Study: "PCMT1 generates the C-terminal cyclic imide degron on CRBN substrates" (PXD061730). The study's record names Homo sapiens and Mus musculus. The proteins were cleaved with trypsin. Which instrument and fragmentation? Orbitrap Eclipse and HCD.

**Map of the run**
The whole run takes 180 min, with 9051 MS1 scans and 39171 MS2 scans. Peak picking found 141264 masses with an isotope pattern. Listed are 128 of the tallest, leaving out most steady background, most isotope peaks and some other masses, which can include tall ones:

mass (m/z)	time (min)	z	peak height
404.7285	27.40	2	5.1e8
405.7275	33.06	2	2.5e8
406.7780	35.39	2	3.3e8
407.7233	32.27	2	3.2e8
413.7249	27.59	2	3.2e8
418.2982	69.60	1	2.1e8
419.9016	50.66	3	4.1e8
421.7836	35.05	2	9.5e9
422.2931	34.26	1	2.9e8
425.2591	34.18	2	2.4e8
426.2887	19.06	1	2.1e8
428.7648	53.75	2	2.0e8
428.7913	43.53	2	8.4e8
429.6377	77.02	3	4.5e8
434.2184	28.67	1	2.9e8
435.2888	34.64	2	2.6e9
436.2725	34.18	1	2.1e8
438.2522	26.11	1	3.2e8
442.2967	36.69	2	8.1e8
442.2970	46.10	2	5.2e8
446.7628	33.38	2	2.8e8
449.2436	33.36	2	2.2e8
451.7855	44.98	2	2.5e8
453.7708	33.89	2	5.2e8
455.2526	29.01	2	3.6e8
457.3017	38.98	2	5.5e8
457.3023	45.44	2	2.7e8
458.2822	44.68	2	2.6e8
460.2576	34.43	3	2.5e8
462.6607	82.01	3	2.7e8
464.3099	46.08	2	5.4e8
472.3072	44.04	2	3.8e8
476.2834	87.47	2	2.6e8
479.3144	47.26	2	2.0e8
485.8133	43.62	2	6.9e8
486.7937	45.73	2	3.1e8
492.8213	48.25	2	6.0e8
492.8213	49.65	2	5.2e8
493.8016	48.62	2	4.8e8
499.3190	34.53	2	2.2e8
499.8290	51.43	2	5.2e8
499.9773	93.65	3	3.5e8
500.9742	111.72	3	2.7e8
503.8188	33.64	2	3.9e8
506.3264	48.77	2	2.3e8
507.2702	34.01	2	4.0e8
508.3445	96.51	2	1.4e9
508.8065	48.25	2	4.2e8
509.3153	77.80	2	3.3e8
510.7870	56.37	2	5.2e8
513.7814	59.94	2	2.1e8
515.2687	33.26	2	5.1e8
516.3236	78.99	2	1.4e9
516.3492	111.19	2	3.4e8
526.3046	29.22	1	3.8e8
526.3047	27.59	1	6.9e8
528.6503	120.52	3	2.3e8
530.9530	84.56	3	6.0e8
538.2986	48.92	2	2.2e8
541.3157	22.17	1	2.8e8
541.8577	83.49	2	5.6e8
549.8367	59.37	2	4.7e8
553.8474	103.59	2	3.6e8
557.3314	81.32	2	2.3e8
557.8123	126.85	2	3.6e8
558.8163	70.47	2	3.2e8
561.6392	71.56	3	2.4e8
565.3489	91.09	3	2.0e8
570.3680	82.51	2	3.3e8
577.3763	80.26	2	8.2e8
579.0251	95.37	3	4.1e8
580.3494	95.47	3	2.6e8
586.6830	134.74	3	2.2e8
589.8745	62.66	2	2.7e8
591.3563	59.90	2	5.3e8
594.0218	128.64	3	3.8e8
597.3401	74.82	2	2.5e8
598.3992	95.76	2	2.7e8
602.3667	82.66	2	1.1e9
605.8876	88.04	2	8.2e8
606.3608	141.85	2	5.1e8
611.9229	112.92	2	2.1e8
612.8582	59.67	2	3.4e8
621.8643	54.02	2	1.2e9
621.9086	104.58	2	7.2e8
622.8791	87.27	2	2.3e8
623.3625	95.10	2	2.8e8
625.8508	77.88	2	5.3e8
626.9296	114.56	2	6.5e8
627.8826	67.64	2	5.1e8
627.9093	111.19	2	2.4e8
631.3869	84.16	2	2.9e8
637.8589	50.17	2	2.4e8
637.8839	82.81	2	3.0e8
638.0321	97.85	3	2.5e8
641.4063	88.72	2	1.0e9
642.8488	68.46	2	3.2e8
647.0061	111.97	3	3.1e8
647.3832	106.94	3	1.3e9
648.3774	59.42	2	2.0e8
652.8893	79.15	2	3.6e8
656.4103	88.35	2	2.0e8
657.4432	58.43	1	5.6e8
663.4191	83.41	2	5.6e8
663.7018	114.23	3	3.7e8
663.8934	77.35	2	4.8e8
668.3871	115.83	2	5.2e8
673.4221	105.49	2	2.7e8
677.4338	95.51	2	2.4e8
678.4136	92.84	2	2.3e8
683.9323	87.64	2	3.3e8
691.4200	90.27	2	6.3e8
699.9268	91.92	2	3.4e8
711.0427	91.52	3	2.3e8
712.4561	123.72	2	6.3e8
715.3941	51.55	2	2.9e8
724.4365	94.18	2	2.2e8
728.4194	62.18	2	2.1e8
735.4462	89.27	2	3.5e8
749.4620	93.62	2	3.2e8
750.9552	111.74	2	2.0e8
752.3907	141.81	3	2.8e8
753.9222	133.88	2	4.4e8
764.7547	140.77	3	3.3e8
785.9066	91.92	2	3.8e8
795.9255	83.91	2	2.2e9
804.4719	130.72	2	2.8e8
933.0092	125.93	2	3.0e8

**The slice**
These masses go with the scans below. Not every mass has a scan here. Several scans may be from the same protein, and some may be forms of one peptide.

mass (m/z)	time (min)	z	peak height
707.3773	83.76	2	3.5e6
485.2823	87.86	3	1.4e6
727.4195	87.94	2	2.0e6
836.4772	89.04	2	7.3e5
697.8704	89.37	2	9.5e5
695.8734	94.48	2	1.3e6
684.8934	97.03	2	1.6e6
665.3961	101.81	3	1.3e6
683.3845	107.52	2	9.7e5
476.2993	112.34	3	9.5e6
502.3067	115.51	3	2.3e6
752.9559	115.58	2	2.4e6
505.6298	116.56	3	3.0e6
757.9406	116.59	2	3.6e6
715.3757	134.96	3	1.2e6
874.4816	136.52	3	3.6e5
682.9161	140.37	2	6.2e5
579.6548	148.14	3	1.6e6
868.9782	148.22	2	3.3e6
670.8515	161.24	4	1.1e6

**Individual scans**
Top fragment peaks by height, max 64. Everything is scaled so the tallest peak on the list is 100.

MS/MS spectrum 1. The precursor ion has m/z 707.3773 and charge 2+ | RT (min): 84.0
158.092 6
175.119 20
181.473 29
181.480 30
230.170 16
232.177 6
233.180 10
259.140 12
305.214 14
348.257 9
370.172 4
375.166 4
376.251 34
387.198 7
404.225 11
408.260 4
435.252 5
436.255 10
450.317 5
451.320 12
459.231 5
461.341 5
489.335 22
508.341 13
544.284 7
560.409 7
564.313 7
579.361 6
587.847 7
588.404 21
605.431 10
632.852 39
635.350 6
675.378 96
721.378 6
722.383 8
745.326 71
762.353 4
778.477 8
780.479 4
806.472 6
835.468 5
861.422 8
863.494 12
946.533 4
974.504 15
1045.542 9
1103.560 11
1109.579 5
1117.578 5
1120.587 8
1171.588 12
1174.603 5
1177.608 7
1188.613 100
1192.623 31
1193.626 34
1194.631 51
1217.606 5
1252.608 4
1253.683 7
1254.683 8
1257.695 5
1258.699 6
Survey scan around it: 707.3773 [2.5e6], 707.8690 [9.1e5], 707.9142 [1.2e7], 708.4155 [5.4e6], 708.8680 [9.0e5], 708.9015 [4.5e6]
Interpretation: (tmtpro)-AIVW(diox)GM(ox)QTR
Certainty: fairly high, 90%
Interpreted peaks: precursor-CH4SO(2+) = 675.378, b1 = 376.251, b2 = 489.335, b3 = 588.404, y1 = 175.119, y8-CH4SO = 974.504, cleaved tag = 305.214, b5 = 863.494, y2-NH3 = 259.140, y3 = 404.225, a1 = 348.257, y7-CH4SO = 861.422, a4 = 778.477, b7-H2O = 1120.587, y5-CH4SO = 544.284, y3-NH3 = 387.198, a3 = 560.409, b4 = 806.472, y1-NH3 = 158.092, a2 = 461.341, b6-CH4SO = 946.533, y6-CH4SO = 762.353

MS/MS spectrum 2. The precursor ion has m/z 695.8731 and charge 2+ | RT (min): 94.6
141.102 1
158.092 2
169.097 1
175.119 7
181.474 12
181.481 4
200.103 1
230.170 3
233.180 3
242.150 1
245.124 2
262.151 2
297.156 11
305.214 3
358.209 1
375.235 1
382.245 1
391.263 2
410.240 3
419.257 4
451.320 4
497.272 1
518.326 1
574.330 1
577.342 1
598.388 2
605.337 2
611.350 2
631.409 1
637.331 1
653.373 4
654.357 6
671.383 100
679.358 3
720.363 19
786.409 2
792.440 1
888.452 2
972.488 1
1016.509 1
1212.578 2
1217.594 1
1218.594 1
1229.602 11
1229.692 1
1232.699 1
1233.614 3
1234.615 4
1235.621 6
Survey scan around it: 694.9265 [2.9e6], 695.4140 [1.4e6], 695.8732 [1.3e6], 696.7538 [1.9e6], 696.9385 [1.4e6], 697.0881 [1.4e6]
Interpretation: (tmtpro)-NWDPAQLSR
Certainty: high, 99%
Interpreted peaks: y6 = 671.383, b3 = 720.363, internal PAQ = 297.156, y1 = 175.119, y6-NH3 = 654.357, b1 = 419.257, y6-H2O = 653.373, cleaved tag = 305.214, internal PAQL = 410.240, b5 = 888.452, y2-NH3 = 245.124, y1-NH3 = 158.092, b2 = 605.337, y2 = 262.151, a1 = 391.263, y7 = 786.409, y5 = 574.330, internal PAQLS = 497.272, internal PA = 169.097, internal AQ = 200.103, y3 = 375.235, y3-NH3 = 358.209, y8 = 972.488, b6 = 1016.509, a2 = 577.342, internal PA-CO = 141.102, internal QL = 242.150

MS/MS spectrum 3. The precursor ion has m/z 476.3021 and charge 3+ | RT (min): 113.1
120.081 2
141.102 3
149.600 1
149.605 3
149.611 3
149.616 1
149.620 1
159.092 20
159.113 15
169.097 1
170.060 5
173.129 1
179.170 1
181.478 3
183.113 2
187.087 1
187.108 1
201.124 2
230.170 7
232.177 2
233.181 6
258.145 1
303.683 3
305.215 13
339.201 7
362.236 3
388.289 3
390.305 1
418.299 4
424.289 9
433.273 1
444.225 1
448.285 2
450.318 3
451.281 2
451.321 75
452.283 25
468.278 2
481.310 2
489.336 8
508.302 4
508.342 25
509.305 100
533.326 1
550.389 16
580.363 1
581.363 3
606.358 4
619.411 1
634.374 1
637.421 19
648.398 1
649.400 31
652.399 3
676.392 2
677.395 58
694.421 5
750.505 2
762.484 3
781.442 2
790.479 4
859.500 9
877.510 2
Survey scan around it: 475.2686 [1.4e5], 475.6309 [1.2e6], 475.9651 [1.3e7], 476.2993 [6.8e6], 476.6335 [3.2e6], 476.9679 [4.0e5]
Interpretation: (tmtpro)-FGPALSVK(tmtpro)
Certainty: high, 99%
Interpreted peaks: b2 = 509.305, y1 = 451.321, b4 = 677.395, a4 = 649.400, b1 = 452.283, y3 = 637.421, y2 = 550.389, internal SV-CO = 159.113, cleaved tag = 305.215, a1 = 424.289, b6-H2O = 859.500, internal GPAL = 339.201, b3 = 606.358, b5 = 790.479, a5 = 762.484, internal PA-CO = 141.102, internal LS = 201.124, internal LS-H2O = 183.113, b6 = 877.510, y4 = 750.505, imm F = 120.081, a2 = 481.310, internal LS-CO = 173.129, y3-H2O = 619.411, internal PA = 169.097, internal SV = 187.108

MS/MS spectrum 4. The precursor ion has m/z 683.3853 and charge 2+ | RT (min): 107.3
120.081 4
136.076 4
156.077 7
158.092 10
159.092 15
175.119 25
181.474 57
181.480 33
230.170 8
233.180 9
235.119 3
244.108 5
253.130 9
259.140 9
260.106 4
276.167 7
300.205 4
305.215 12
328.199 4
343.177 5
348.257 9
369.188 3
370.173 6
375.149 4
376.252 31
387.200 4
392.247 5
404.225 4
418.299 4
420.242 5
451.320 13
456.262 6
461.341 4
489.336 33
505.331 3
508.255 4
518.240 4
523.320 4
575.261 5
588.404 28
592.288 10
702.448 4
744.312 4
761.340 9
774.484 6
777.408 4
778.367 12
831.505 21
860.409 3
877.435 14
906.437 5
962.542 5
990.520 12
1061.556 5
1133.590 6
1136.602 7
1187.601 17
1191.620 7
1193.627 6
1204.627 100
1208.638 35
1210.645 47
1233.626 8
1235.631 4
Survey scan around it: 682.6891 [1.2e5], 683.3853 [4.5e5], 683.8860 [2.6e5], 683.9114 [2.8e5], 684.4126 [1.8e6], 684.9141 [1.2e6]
Compared with scan 1, this peptide measures about 47.98 Da lighter. Recurring here: scan 1's b1, b2, b3, y1 and y3.
Interpretation: (tmtpro)-AIVWGMQTR
Certainty: high, 99%
Interpreted peaks: b2 = 489.336, b1 = 376.252, b3 = 588.404, y1 = 175.119, b5 = 831.505, imm W = 159.092, y7 = 877.435, cleaved tag = 305.215, y8 = 990.520, y6 = 778.367, y1-NH3 = 158.092, y5 = 592.288, a1 = 348.257, y6-NH3 = 761.340, y2-NH3 = 259.140, y2 = 276.167, internal IVWG = 456.262, b4 = 774.484, internal VWG = 343.177, y5-NH3 = 575.261, b6 = 962.542, y3 = 404.225, y3-NH3 = 387.200, y4-NH3 = 518.240, internal WGM = 375.149, a2 = 461.341, y7-NH3 = 860.409

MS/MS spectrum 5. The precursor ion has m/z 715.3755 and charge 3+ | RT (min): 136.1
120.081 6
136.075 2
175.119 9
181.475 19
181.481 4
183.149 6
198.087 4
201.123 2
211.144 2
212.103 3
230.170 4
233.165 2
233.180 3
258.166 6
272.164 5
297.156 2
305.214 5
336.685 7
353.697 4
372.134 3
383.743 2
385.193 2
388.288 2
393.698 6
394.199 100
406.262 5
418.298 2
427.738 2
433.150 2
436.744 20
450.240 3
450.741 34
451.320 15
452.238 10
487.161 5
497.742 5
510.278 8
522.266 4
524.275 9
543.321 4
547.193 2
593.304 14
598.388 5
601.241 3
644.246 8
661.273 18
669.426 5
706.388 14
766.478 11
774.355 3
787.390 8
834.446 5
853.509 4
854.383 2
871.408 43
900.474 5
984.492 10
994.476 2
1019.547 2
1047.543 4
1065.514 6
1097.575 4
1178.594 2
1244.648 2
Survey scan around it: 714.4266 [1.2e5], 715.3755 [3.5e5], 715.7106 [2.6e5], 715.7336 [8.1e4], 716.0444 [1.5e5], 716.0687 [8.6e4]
Interpretation: (tmtpro)-THEDLFIIPIPNC(cam)DR
Certainty: high, 99%
Interpreted peaks: b4(2+) = 394.199, y7 = 871.408, b5(2+) = 450.741, y5 = 661.273, y8 = 984.492, y1 = 175.119, b6(2+) = 524.275, b4 = 787.390, y5-NH3 = 644.246, b3(2+) = 336.685, imm F = 120.081, internal IP-CO = 183.149, b5 = 900.474, internal PNC(cam)D = 487.161, b2(2+) = 272.164, b1 = 406.262, cleaved tag = 305.214, b2 = 543.321, b6 = 1047.543, y9 = 1097.575, y6 = 774.355, internal PNC(cam) = 372.134, internal PN = 212.103, y10 = 1244.648, internal IP = 211.144, b4-H2O(2+) = 385.193, y4-NH3 = 547.193, y7-NH3 = 854.383, y3-NH3 = 433.150, a6 = 1019.547
Likely co-fragmented peptide: (tmtpro)-GC(cam)ALQC(cam)AILSPAFK(tmtpro), 3+, precursor 715.40. Ions: y1 = 451.320, b2 = 522.266, b3 = 593.304, y2 = 598.388, y3 = 669.426, b4 = 706.388, y4 = 766.478, b5 = 834.446, y5 = 853.509, b6 = 994.476, b7 = 1065.514, b8 = 1178.594

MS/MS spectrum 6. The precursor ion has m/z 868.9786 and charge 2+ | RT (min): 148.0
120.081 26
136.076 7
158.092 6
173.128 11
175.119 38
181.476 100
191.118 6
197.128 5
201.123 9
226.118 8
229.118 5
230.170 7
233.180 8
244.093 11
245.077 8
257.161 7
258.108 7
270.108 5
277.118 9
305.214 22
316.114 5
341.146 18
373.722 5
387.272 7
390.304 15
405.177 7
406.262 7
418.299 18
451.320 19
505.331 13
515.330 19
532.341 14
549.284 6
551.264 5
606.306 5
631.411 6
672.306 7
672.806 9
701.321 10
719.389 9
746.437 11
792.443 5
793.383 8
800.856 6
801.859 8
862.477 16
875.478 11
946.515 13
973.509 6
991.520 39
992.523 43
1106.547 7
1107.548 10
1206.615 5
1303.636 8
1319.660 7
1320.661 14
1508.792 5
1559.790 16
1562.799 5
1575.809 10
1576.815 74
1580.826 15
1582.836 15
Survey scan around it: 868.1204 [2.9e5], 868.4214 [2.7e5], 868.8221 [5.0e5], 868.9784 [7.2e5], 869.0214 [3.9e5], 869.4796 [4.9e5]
Interpretation: (tmtpro)-LNVDEAFEQLVR
Certainty: high, 99%
Interpreted peaks: y8 isotope = 992.523, y8 = 991.520, y1 = 175.119, imm F = 120.081, cleaved tag = 305.214, y4 = 515.330, b1 = 418.299, y7 = 862.477, a1 = 390.304, b2 = 532.341, b6 = 946.515, b4 = 746.437, b5 = 875.478, y9 isotope = 1107.548, y2-NH3 = 257.161, internal FEQ = 405.177, y9 = 1106.547, y11 = 1319.660, y3 = 387.272, y1-NH3 = 158.092, y8-H2O = 973.509, b3 = 631.411, internal DEA = 316.114

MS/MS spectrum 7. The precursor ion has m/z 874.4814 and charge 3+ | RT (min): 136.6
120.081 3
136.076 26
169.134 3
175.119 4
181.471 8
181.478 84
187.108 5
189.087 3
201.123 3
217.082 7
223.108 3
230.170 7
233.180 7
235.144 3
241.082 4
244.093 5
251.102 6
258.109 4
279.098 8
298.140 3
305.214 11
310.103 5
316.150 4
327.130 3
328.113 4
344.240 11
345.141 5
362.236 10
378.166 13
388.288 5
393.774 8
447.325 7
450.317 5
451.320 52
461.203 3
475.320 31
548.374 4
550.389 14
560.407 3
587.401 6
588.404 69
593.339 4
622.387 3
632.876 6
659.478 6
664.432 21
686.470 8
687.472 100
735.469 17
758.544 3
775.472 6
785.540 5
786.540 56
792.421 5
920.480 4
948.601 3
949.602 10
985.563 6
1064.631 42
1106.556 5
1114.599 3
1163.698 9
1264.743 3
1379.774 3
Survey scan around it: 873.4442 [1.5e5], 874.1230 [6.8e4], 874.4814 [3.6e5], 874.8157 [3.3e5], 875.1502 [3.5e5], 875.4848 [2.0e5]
Interpretation: (tmtpro)-GIIVVYDVTDQESYANVK(tmtpro)
Certainty: high, 99%
Interpreted peaks: b4 = 687.472, b3 = 588.404, b5 = 786.540, y1 = 451.320, b7 = 1064.631, b2 = 475.320, imm Y = 136.076, y3 = 664.432, y4 = 735.469, y2 = 550.389, internal VYD = 378.166, cleaved tag = 305.214, b1 = 362.236, b6 = 949.602, b8 = 1163.698, internal YD = 279.098, a2 = 447.325, internal TD = 217.082, y6 = 985.563, internal SY = 251.102, a4 = 659.478, internal TDQ = 345.141, internal DQ = 244.093, internal QE = 258.109, internal DVT = 316.150, internal SY-CO = 223.108, internal VT = 201.123, internal TDQ-H2O = 327.130, internal TD-CO = 189.087, internal DVT-H2O = 298.140, b10 = 1379.774, b9 = 1264.743, a3 = 560.407, y7 = 1114.599, a5 = 758.544

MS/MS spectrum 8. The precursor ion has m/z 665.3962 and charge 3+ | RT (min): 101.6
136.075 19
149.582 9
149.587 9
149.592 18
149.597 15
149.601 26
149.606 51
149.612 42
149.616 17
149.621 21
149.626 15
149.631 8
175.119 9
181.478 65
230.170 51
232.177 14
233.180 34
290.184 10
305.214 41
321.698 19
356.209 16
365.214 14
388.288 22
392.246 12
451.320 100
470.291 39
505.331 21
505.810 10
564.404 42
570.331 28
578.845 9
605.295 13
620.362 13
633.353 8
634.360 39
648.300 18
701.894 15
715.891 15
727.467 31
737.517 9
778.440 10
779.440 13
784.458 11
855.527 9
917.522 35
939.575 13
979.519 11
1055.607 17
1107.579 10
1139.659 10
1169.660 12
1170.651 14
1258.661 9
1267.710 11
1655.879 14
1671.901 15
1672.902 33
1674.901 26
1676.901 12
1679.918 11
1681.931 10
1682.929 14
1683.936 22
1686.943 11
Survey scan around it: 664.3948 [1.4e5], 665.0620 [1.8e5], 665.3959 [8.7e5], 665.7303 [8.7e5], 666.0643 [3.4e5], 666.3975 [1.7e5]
Interpretation: (tmtpro)-K(tmtpro)SDAEQYLK(tmtpro)
Certainty: high, 99%
Interpreted peaks: y1 = 451.320, y2 = 564.404, cleaved tag = 305.214, b6(2+) = 634.360, b3(2+) = 470.291, y3 = 727.467, b5(2+) = 570.331, imm Y = 136.075, y6 = 1055.607, b7(2+) = 715.891, b3 = 939.575, b6 = 1267.710, b5 = 1139.659, b4(2+) = 505.810, b1 = 737.517, y4 = 855.527

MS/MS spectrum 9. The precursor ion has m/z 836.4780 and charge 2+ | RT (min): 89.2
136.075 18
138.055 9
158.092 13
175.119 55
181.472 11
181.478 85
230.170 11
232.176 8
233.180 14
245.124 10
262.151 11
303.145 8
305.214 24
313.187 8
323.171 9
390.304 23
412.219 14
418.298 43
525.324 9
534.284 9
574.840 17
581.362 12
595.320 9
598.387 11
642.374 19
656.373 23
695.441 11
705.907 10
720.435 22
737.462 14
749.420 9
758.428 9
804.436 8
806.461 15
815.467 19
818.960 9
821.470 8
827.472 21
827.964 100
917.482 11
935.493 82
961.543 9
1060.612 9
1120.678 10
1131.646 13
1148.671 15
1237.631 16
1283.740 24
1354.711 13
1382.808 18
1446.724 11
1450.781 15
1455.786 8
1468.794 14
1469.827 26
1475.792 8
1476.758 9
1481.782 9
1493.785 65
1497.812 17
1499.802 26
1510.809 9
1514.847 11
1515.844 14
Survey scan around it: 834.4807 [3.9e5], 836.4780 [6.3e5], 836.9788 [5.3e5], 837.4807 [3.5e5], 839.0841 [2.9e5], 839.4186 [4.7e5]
Interpretation: (tmtpro)-LYRPGSVAYVSR
Certainty: high, 99%
Interpreted peaks: precursor-NH3(2+) = 827.964, y9 = 935.493, y1 = 175.119, b1 = 418.298, cleaved tag = 305.214, a1 = 390.304, b9(2+) = 656.373, b3-NH3 = 720.435, precursor-H2O(2+) = 827.472, imm Y = 136.075, b8(2+) = 574.840, y11-NH3 = 1237.631, b8 = 1148.671, b3 = 737.462, internal PGSVA = 412.219, b8-NH3 = 1131.646, y1-NH3 = 158.092, b2 = 581.362, y2 = 262.151, y9-H2O = 917.482, a8 = 1120.678, y2-NH3 = 245.124, b10(2+) = 705.907, y5 = 595.320, b6-NH3 = 961.543, b7-NH3 = 1060.612, b11(2+) = 749.420

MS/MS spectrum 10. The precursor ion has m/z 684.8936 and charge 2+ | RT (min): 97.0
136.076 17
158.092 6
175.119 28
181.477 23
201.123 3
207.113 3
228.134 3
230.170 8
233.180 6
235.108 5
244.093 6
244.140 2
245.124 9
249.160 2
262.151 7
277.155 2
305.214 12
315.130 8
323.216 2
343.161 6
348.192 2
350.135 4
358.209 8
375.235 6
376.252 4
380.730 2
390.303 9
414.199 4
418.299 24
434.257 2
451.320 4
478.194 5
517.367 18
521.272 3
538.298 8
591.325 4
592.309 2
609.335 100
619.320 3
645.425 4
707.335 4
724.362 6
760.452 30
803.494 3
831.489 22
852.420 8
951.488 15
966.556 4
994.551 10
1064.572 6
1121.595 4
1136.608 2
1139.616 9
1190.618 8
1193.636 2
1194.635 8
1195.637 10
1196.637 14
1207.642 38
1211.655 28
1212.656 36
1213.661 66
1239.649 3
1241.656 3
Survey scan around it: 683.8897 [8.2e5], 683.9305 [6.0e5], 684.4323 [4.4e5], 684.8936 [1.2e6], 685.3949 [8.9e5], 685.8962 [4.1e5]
Interpretation: (tmtpro)-LVQDAYLSR
Certainty: high, 99%
Interpreted peaks: y5 = 609.335, b4 = 760.452, y1 = 175.119, b1 = 418.299, b5 = 831.489, b2 = 517.367, imm Y = 136.076, y8 = 951.488, cleaved tag = 305.214, b6 = 994.551, y2-NH3 = 245.124, a1 = 390.303, y4 = 538.298, y3-NH3 = 358.209, internal QDA = 315.130, y7 = 852.420, y2 = 262.151, y6 = 724.362, internal VQD = 343.161, y3 = 375.235, internal QD = 244.093, y1-NH3 = 158.092, internal AY = 235.108, internal QDAY = 478.194, y6-NH3 = 707.335, internal DAY = 350.135, b3 = 645.425, a6 = 966.556, y5-H2O = 591.325, internal VQDA = 414.199, internal VQ = 228.134, y4-NH3 = 521.272, internal AY-CO = 207.113, a5 = 803.494, internal LS = 201.123, internal YL-CO = 249.160, y5-NH3 = 592.309, internal AYL = 348.192, y2-H2O = 244.140, internal YL = 277.155

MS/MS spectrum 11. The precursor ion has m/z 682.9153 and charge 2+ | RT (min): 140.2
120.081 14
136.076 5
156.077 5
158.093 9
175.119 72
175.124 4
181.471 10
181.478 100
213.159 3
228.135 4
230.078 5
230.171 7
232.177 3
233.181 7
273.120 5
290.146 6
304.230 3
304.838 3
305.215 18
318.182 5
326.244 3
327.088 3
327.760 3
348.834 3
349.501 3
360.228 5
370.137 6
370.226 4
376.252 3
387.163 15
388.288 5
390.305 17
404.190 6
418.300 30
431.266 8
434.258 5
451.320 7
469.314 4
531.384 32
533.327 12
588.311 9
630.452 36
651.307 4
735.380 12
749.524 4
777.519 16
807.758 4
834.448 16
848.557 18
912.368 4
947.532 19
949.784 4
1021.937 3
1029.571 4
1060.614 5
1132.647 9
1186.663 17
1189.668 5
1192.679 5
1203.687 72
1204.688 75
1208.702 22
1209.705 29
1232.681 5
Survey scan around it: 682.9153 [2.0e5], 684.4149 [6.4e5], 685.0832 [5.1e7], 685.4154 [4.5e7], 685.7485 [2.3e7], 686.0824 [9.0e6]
Interpretation: (tmtpro)-LLVFAINDR
Certainty: high, 99%
Interpreted peaks: y1 = 175.119, b3 = 630.452, b2 = 531.384, b1 = 418.300, y8 = 947.532, cleaved tag = 305.215, b5 = 848.557, a1 = 390.305, y7 = 834.448, b4 = 777.519, y3-NH3 = 387.163, imm F = 120.081, y6 = 735.380, y5 = 588.311, y1-NH3 = 158.093, internal LVFA = 431.266, y2 = 290.146, y3 = 404.190, y2-NH3 = 273.120, internal LVF = 360.228, internal VFA = 318.182, a4 = 749.524

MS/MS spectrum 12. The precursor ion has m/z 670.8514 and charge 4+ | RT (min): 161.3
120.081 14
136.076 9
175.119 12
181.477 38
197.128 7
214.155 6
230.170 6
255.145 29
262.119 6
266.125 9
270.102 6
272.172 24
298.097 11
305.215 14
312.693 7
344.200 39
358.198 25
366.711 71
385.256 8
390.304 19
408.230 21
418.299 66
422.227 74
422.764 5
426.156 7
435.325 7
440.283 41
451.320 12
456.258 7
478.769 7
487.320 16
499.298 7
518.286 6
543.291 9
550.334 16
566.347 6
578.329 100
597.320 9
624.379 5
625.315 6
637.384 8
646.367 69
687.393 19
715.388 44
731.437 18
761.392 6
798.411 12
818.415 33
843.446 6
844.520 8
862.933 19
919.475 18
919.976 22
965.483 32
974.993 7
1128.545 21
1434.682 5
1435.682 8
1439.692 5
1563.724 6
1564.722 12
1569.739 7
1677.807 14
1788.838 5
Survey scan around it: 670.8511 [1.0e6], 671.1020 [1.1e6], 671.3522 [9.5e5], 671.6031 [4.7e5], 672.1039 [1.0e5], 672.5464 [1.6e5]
Interpretation: unassigned

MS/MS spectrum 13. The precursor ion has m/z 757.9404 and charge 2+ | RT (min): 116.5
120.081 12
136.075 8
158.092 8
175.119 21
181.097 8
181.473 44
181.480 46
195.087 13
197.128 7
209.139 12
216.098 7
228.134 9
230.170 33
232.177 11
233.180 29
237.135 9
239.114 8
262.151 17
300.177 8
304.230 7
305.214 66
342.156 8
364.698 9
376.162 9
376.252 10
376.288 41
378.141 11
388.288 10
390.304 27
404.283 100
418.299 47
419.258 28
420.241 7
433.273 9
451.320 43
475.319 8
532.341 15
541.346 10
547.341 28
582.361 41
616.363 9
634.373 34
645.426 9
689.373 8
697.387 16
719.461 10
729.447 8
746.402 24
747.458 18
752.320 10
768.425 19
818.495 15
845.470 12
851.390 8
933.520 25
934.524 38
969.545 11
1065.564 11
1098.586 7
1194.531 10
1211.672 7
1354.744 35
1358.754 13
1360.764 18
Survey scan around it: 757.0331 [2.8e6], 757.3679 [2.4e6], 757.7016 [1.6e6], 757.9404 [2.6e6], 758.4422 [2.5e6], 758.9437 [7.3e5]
Interpretation: (tmtpro)-LESIADMK(tmtpro)
Certainty: high, 99%
Interpreted peaks: cleaved tag = 305.214, b1 = 418.299, y1 = 451.320, y2 = 582.361, b3 = 634.373, b2 = 547.341, a1 = 390.304, b6 = 933.520, y4 = 768.425, b4 = 747.458, y3 = 697.387, b5 = 818.495, a4 = 719.461, b3-H2O = 616.363, b4-H2O = 729.447

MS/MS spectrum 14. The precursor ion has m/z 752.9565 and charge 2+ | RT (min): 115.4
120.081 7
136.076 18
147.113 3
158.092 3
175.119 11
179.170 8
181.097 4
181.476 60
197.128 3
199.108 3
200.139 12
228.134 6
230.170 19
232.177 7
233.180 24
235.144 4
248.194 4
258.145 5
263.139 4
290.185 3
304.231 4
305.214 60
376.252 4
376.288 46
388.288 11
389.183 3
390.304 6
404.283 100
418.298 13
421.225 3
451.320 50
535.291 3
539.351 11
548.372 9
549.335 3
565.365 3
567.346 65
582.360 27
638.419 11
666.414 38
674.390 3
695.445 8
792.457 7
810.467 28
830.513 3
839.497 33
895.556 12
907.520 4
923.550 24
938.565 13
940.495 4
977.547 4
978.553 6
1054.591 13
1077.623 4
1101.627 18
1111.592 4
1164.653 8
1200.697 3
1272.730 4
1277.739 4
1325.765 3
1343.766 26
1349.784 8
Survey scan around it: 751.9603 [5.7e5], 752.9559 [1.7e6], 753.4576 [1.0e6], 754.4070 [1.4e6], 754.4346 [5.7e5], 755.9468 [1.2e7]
Interpretation: (tmtpro)-VYVSGLMK(tmtpro)
Certainty: high, 99%
Interpreted peaks: b1 = 404.283, b2 = 567.346, cleaved tag = 305.214, y1 = 451.320, a1 = 376.288, b3 = 666.414, y5 = 839.497, b5 = 810.467, y2 = 582.360, b6 = 923.550, imm Y = 136.076, y7 = 1101.627, y6 = 938.565, b7 = 1054.591, a6 = 895.556, a2 = 539.351, a3 = 638.419, y3 = 695.445, b5-H2O = 792.457, internal SGL = 258.145, internal YV = 263.139, internal YV-CO = 235.144, internal SGLM = 389.183, b2-H2O = 549.335

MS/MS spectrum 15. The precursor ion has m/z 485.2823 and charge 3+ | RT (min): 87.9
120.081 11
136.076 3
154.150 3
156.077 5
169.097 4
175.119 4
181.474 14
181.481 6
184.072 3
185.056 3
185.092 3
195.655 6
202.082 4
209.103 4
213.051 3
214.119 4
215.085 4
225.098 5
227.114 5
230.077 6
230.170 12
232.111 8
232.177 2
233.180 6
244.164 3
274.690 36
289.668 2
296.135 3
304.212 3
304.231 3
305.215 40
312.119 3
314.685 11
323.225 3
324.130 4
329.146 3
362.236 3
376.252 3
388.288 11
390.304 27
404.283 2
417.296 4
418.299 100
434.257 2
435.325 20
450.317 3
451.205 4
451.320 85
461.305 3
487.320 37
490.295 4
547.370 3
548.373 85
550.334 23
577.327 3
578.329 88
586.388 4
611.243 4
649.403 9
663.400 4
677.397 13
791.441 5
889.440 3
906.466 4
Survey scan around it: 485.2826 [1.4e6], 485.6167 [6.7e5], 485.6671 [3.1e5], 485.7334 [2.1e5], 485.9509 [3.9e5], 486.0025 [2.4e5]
Interpretation: (tmtpro)-LC(cam)VNDPK(tmtpro)
Certainty: high, 99%
Interpreted peaks: b1 = 418.299, b2 = 578.329, y1 = 451.320, y2 = 548.373, cleaved tag = 305.215, y2(2+) = 274.690, a1 = 390.304, a2 = 550.334, b3 = 677.397, a3 = 649.403, internal ND = 230.077, b4 = 791.441, y3 = 663.400, internal ND-CO = 202.082, b5 = 906.466, internal VN = 214.119, b5-NH3 = 889.440, internal VND = 329.146

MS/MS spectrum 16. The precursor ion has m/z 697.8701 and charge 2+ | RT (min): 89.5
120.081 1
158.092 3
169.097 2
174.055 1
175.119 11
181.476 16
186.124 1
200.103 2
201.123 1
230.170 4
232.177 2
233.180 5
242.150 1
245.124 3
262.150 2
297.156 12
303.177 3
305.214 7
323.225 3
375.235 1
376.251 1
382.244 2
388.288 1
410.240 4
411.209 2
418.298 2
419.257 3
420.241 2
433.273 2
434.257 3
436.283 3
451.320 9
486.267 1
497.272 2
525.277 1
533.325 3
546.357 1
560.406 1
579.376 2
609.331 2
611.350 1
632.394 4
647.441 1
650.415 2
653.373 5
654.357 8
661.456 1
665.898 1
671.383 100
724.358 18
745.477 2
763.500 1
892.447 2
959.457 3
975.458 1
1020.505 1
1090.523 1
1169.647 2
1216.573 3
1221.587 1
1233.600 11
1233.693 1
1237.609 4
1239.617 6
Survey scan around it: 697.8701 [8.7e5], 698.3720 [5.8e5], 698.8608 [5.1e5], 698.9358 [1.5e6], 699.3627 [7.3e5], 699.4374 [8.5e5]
Compared with scan 2, the neutral mass is about 3.99 Da heavier. The peaks in common include scan 2's b1, y1, y2, y3 and y6. Shifted by that mass: that scan's b2 to 609.331, b3 to 724.358, b5 to 892.447, b6 to 1020.505.
Interpretation: (tmtpro)-NW(kyn)DPAQLSR
Certainty: fairly high, 90%
Interpreted peaks: y6 = 671.383, b3 = 724.358, internal PAQ = 297.156, y1 = 175.119, y6-NH3 = 654.357, cleaved tag = 305.214, y6-H2O = 653.373, internal PAQL = 410.240, y1-NH3 = 158.092, b1 = 419.257, y8-NH3 = 959.457, y2-NH3 = 245.124, b5 = 892.447, internal AQ = 200.103, internal PA = 169.097, y2 = 262.150, b2 = 609.331, internal PAQLS = 497.272, b6 = 1020.505, y3 = 375.235, internal QL = 242.150, y4-NH3 = 486.267, internal LS = 201.123

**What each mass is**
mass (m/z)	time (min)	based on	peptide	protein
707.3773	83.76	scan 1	(tmtpro)-AIVW(diox)GM(ox)QTR	Acly
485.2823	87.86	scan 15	(tmtpro)-LC(cam)VNDPK(tmtpro)	Plxna1
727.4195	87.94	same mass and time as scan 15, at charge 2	(tmtpro)-LC(cam)VNDPK(tmtpro)	Plxna1
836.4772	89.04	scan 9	(tmtpro)-LYRPGSVAYVSR	Acly
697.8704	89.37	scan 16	(tmtpro)-NW(kyn)DPAQLSR	Vps45
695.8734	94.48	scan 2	(tmtpro)-NWDPAQLSR	Vps45
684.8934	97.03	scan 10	(tmtpro)-LVQDAYLSR	Plxna1
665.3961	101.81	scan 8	(tmtpro)-K(tmtpro)SDAEQYLK(tmtpro)	Exoc5
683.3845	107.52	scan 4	(tmtpro)-AIVWGMQTR	Acly
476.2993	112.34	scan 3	(tmtpro)-FGPALSVK(tmtpro)	Pabpc1 (or a close relative)
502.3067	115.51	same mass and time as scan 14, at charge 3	(tmtpro)-VYVSGLMK(tmtpro)	Apmap
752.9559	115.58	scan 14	(tmtpro)-VYVSGLMK(tmtpro)	Apmap
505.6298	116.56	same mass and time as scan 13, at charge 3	(tmtpro)-LESIADMK(tmtpro)	Vps45
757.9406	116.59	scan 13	(tmtpro)-LESIADMK(tmtpro)	Vps45
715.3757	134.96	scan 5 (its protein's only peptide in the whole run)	(tmtpro)-THEDLFIIPIPNC(cam)DR	Igfbp4 (rests on one peptide)
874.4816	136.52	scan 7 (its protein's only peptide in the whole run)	(tmtpro)-GIIVVYDVTDQESYANVK(tmtpro)	Rab1b (rests on one peptide)
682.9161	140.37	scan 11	(tmtpro)-LLVFAINDR	Rras
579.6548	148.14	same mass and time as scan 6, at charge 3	(tmtpro)-LNVDEAFEQLVR	Rras
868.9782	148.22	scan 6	(tmtpro)-LNVDEAFEQLVR	Rras
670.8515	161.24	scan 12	no label	-

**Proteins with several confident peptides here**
- Scans 1, 4 and 9: 2 peptides of ATP-citrate synthase (Acly, Q91V92). These scans cover residues 489-497 and 641-652 of its 1091 residues.
- Scans 2, 13 and 16: 2 peptides of Vacuolar protein sorting-associated protein 45 (Vps45, P97390). These scans cover residues 149-157 and 305-312 of its 570 residues.
- Scans 6 and 11: 2 peptides of Ras-related protein R-Ras (Rras, P10833). These scans cover residues 105-113 and 177-188 of its 218 residues.
- Scans 10 and 15: 2 peptides of Plexin-A1 (Plxna1, P70206). These scans cover residues 283-289 and 309-317 of its 1894 residues.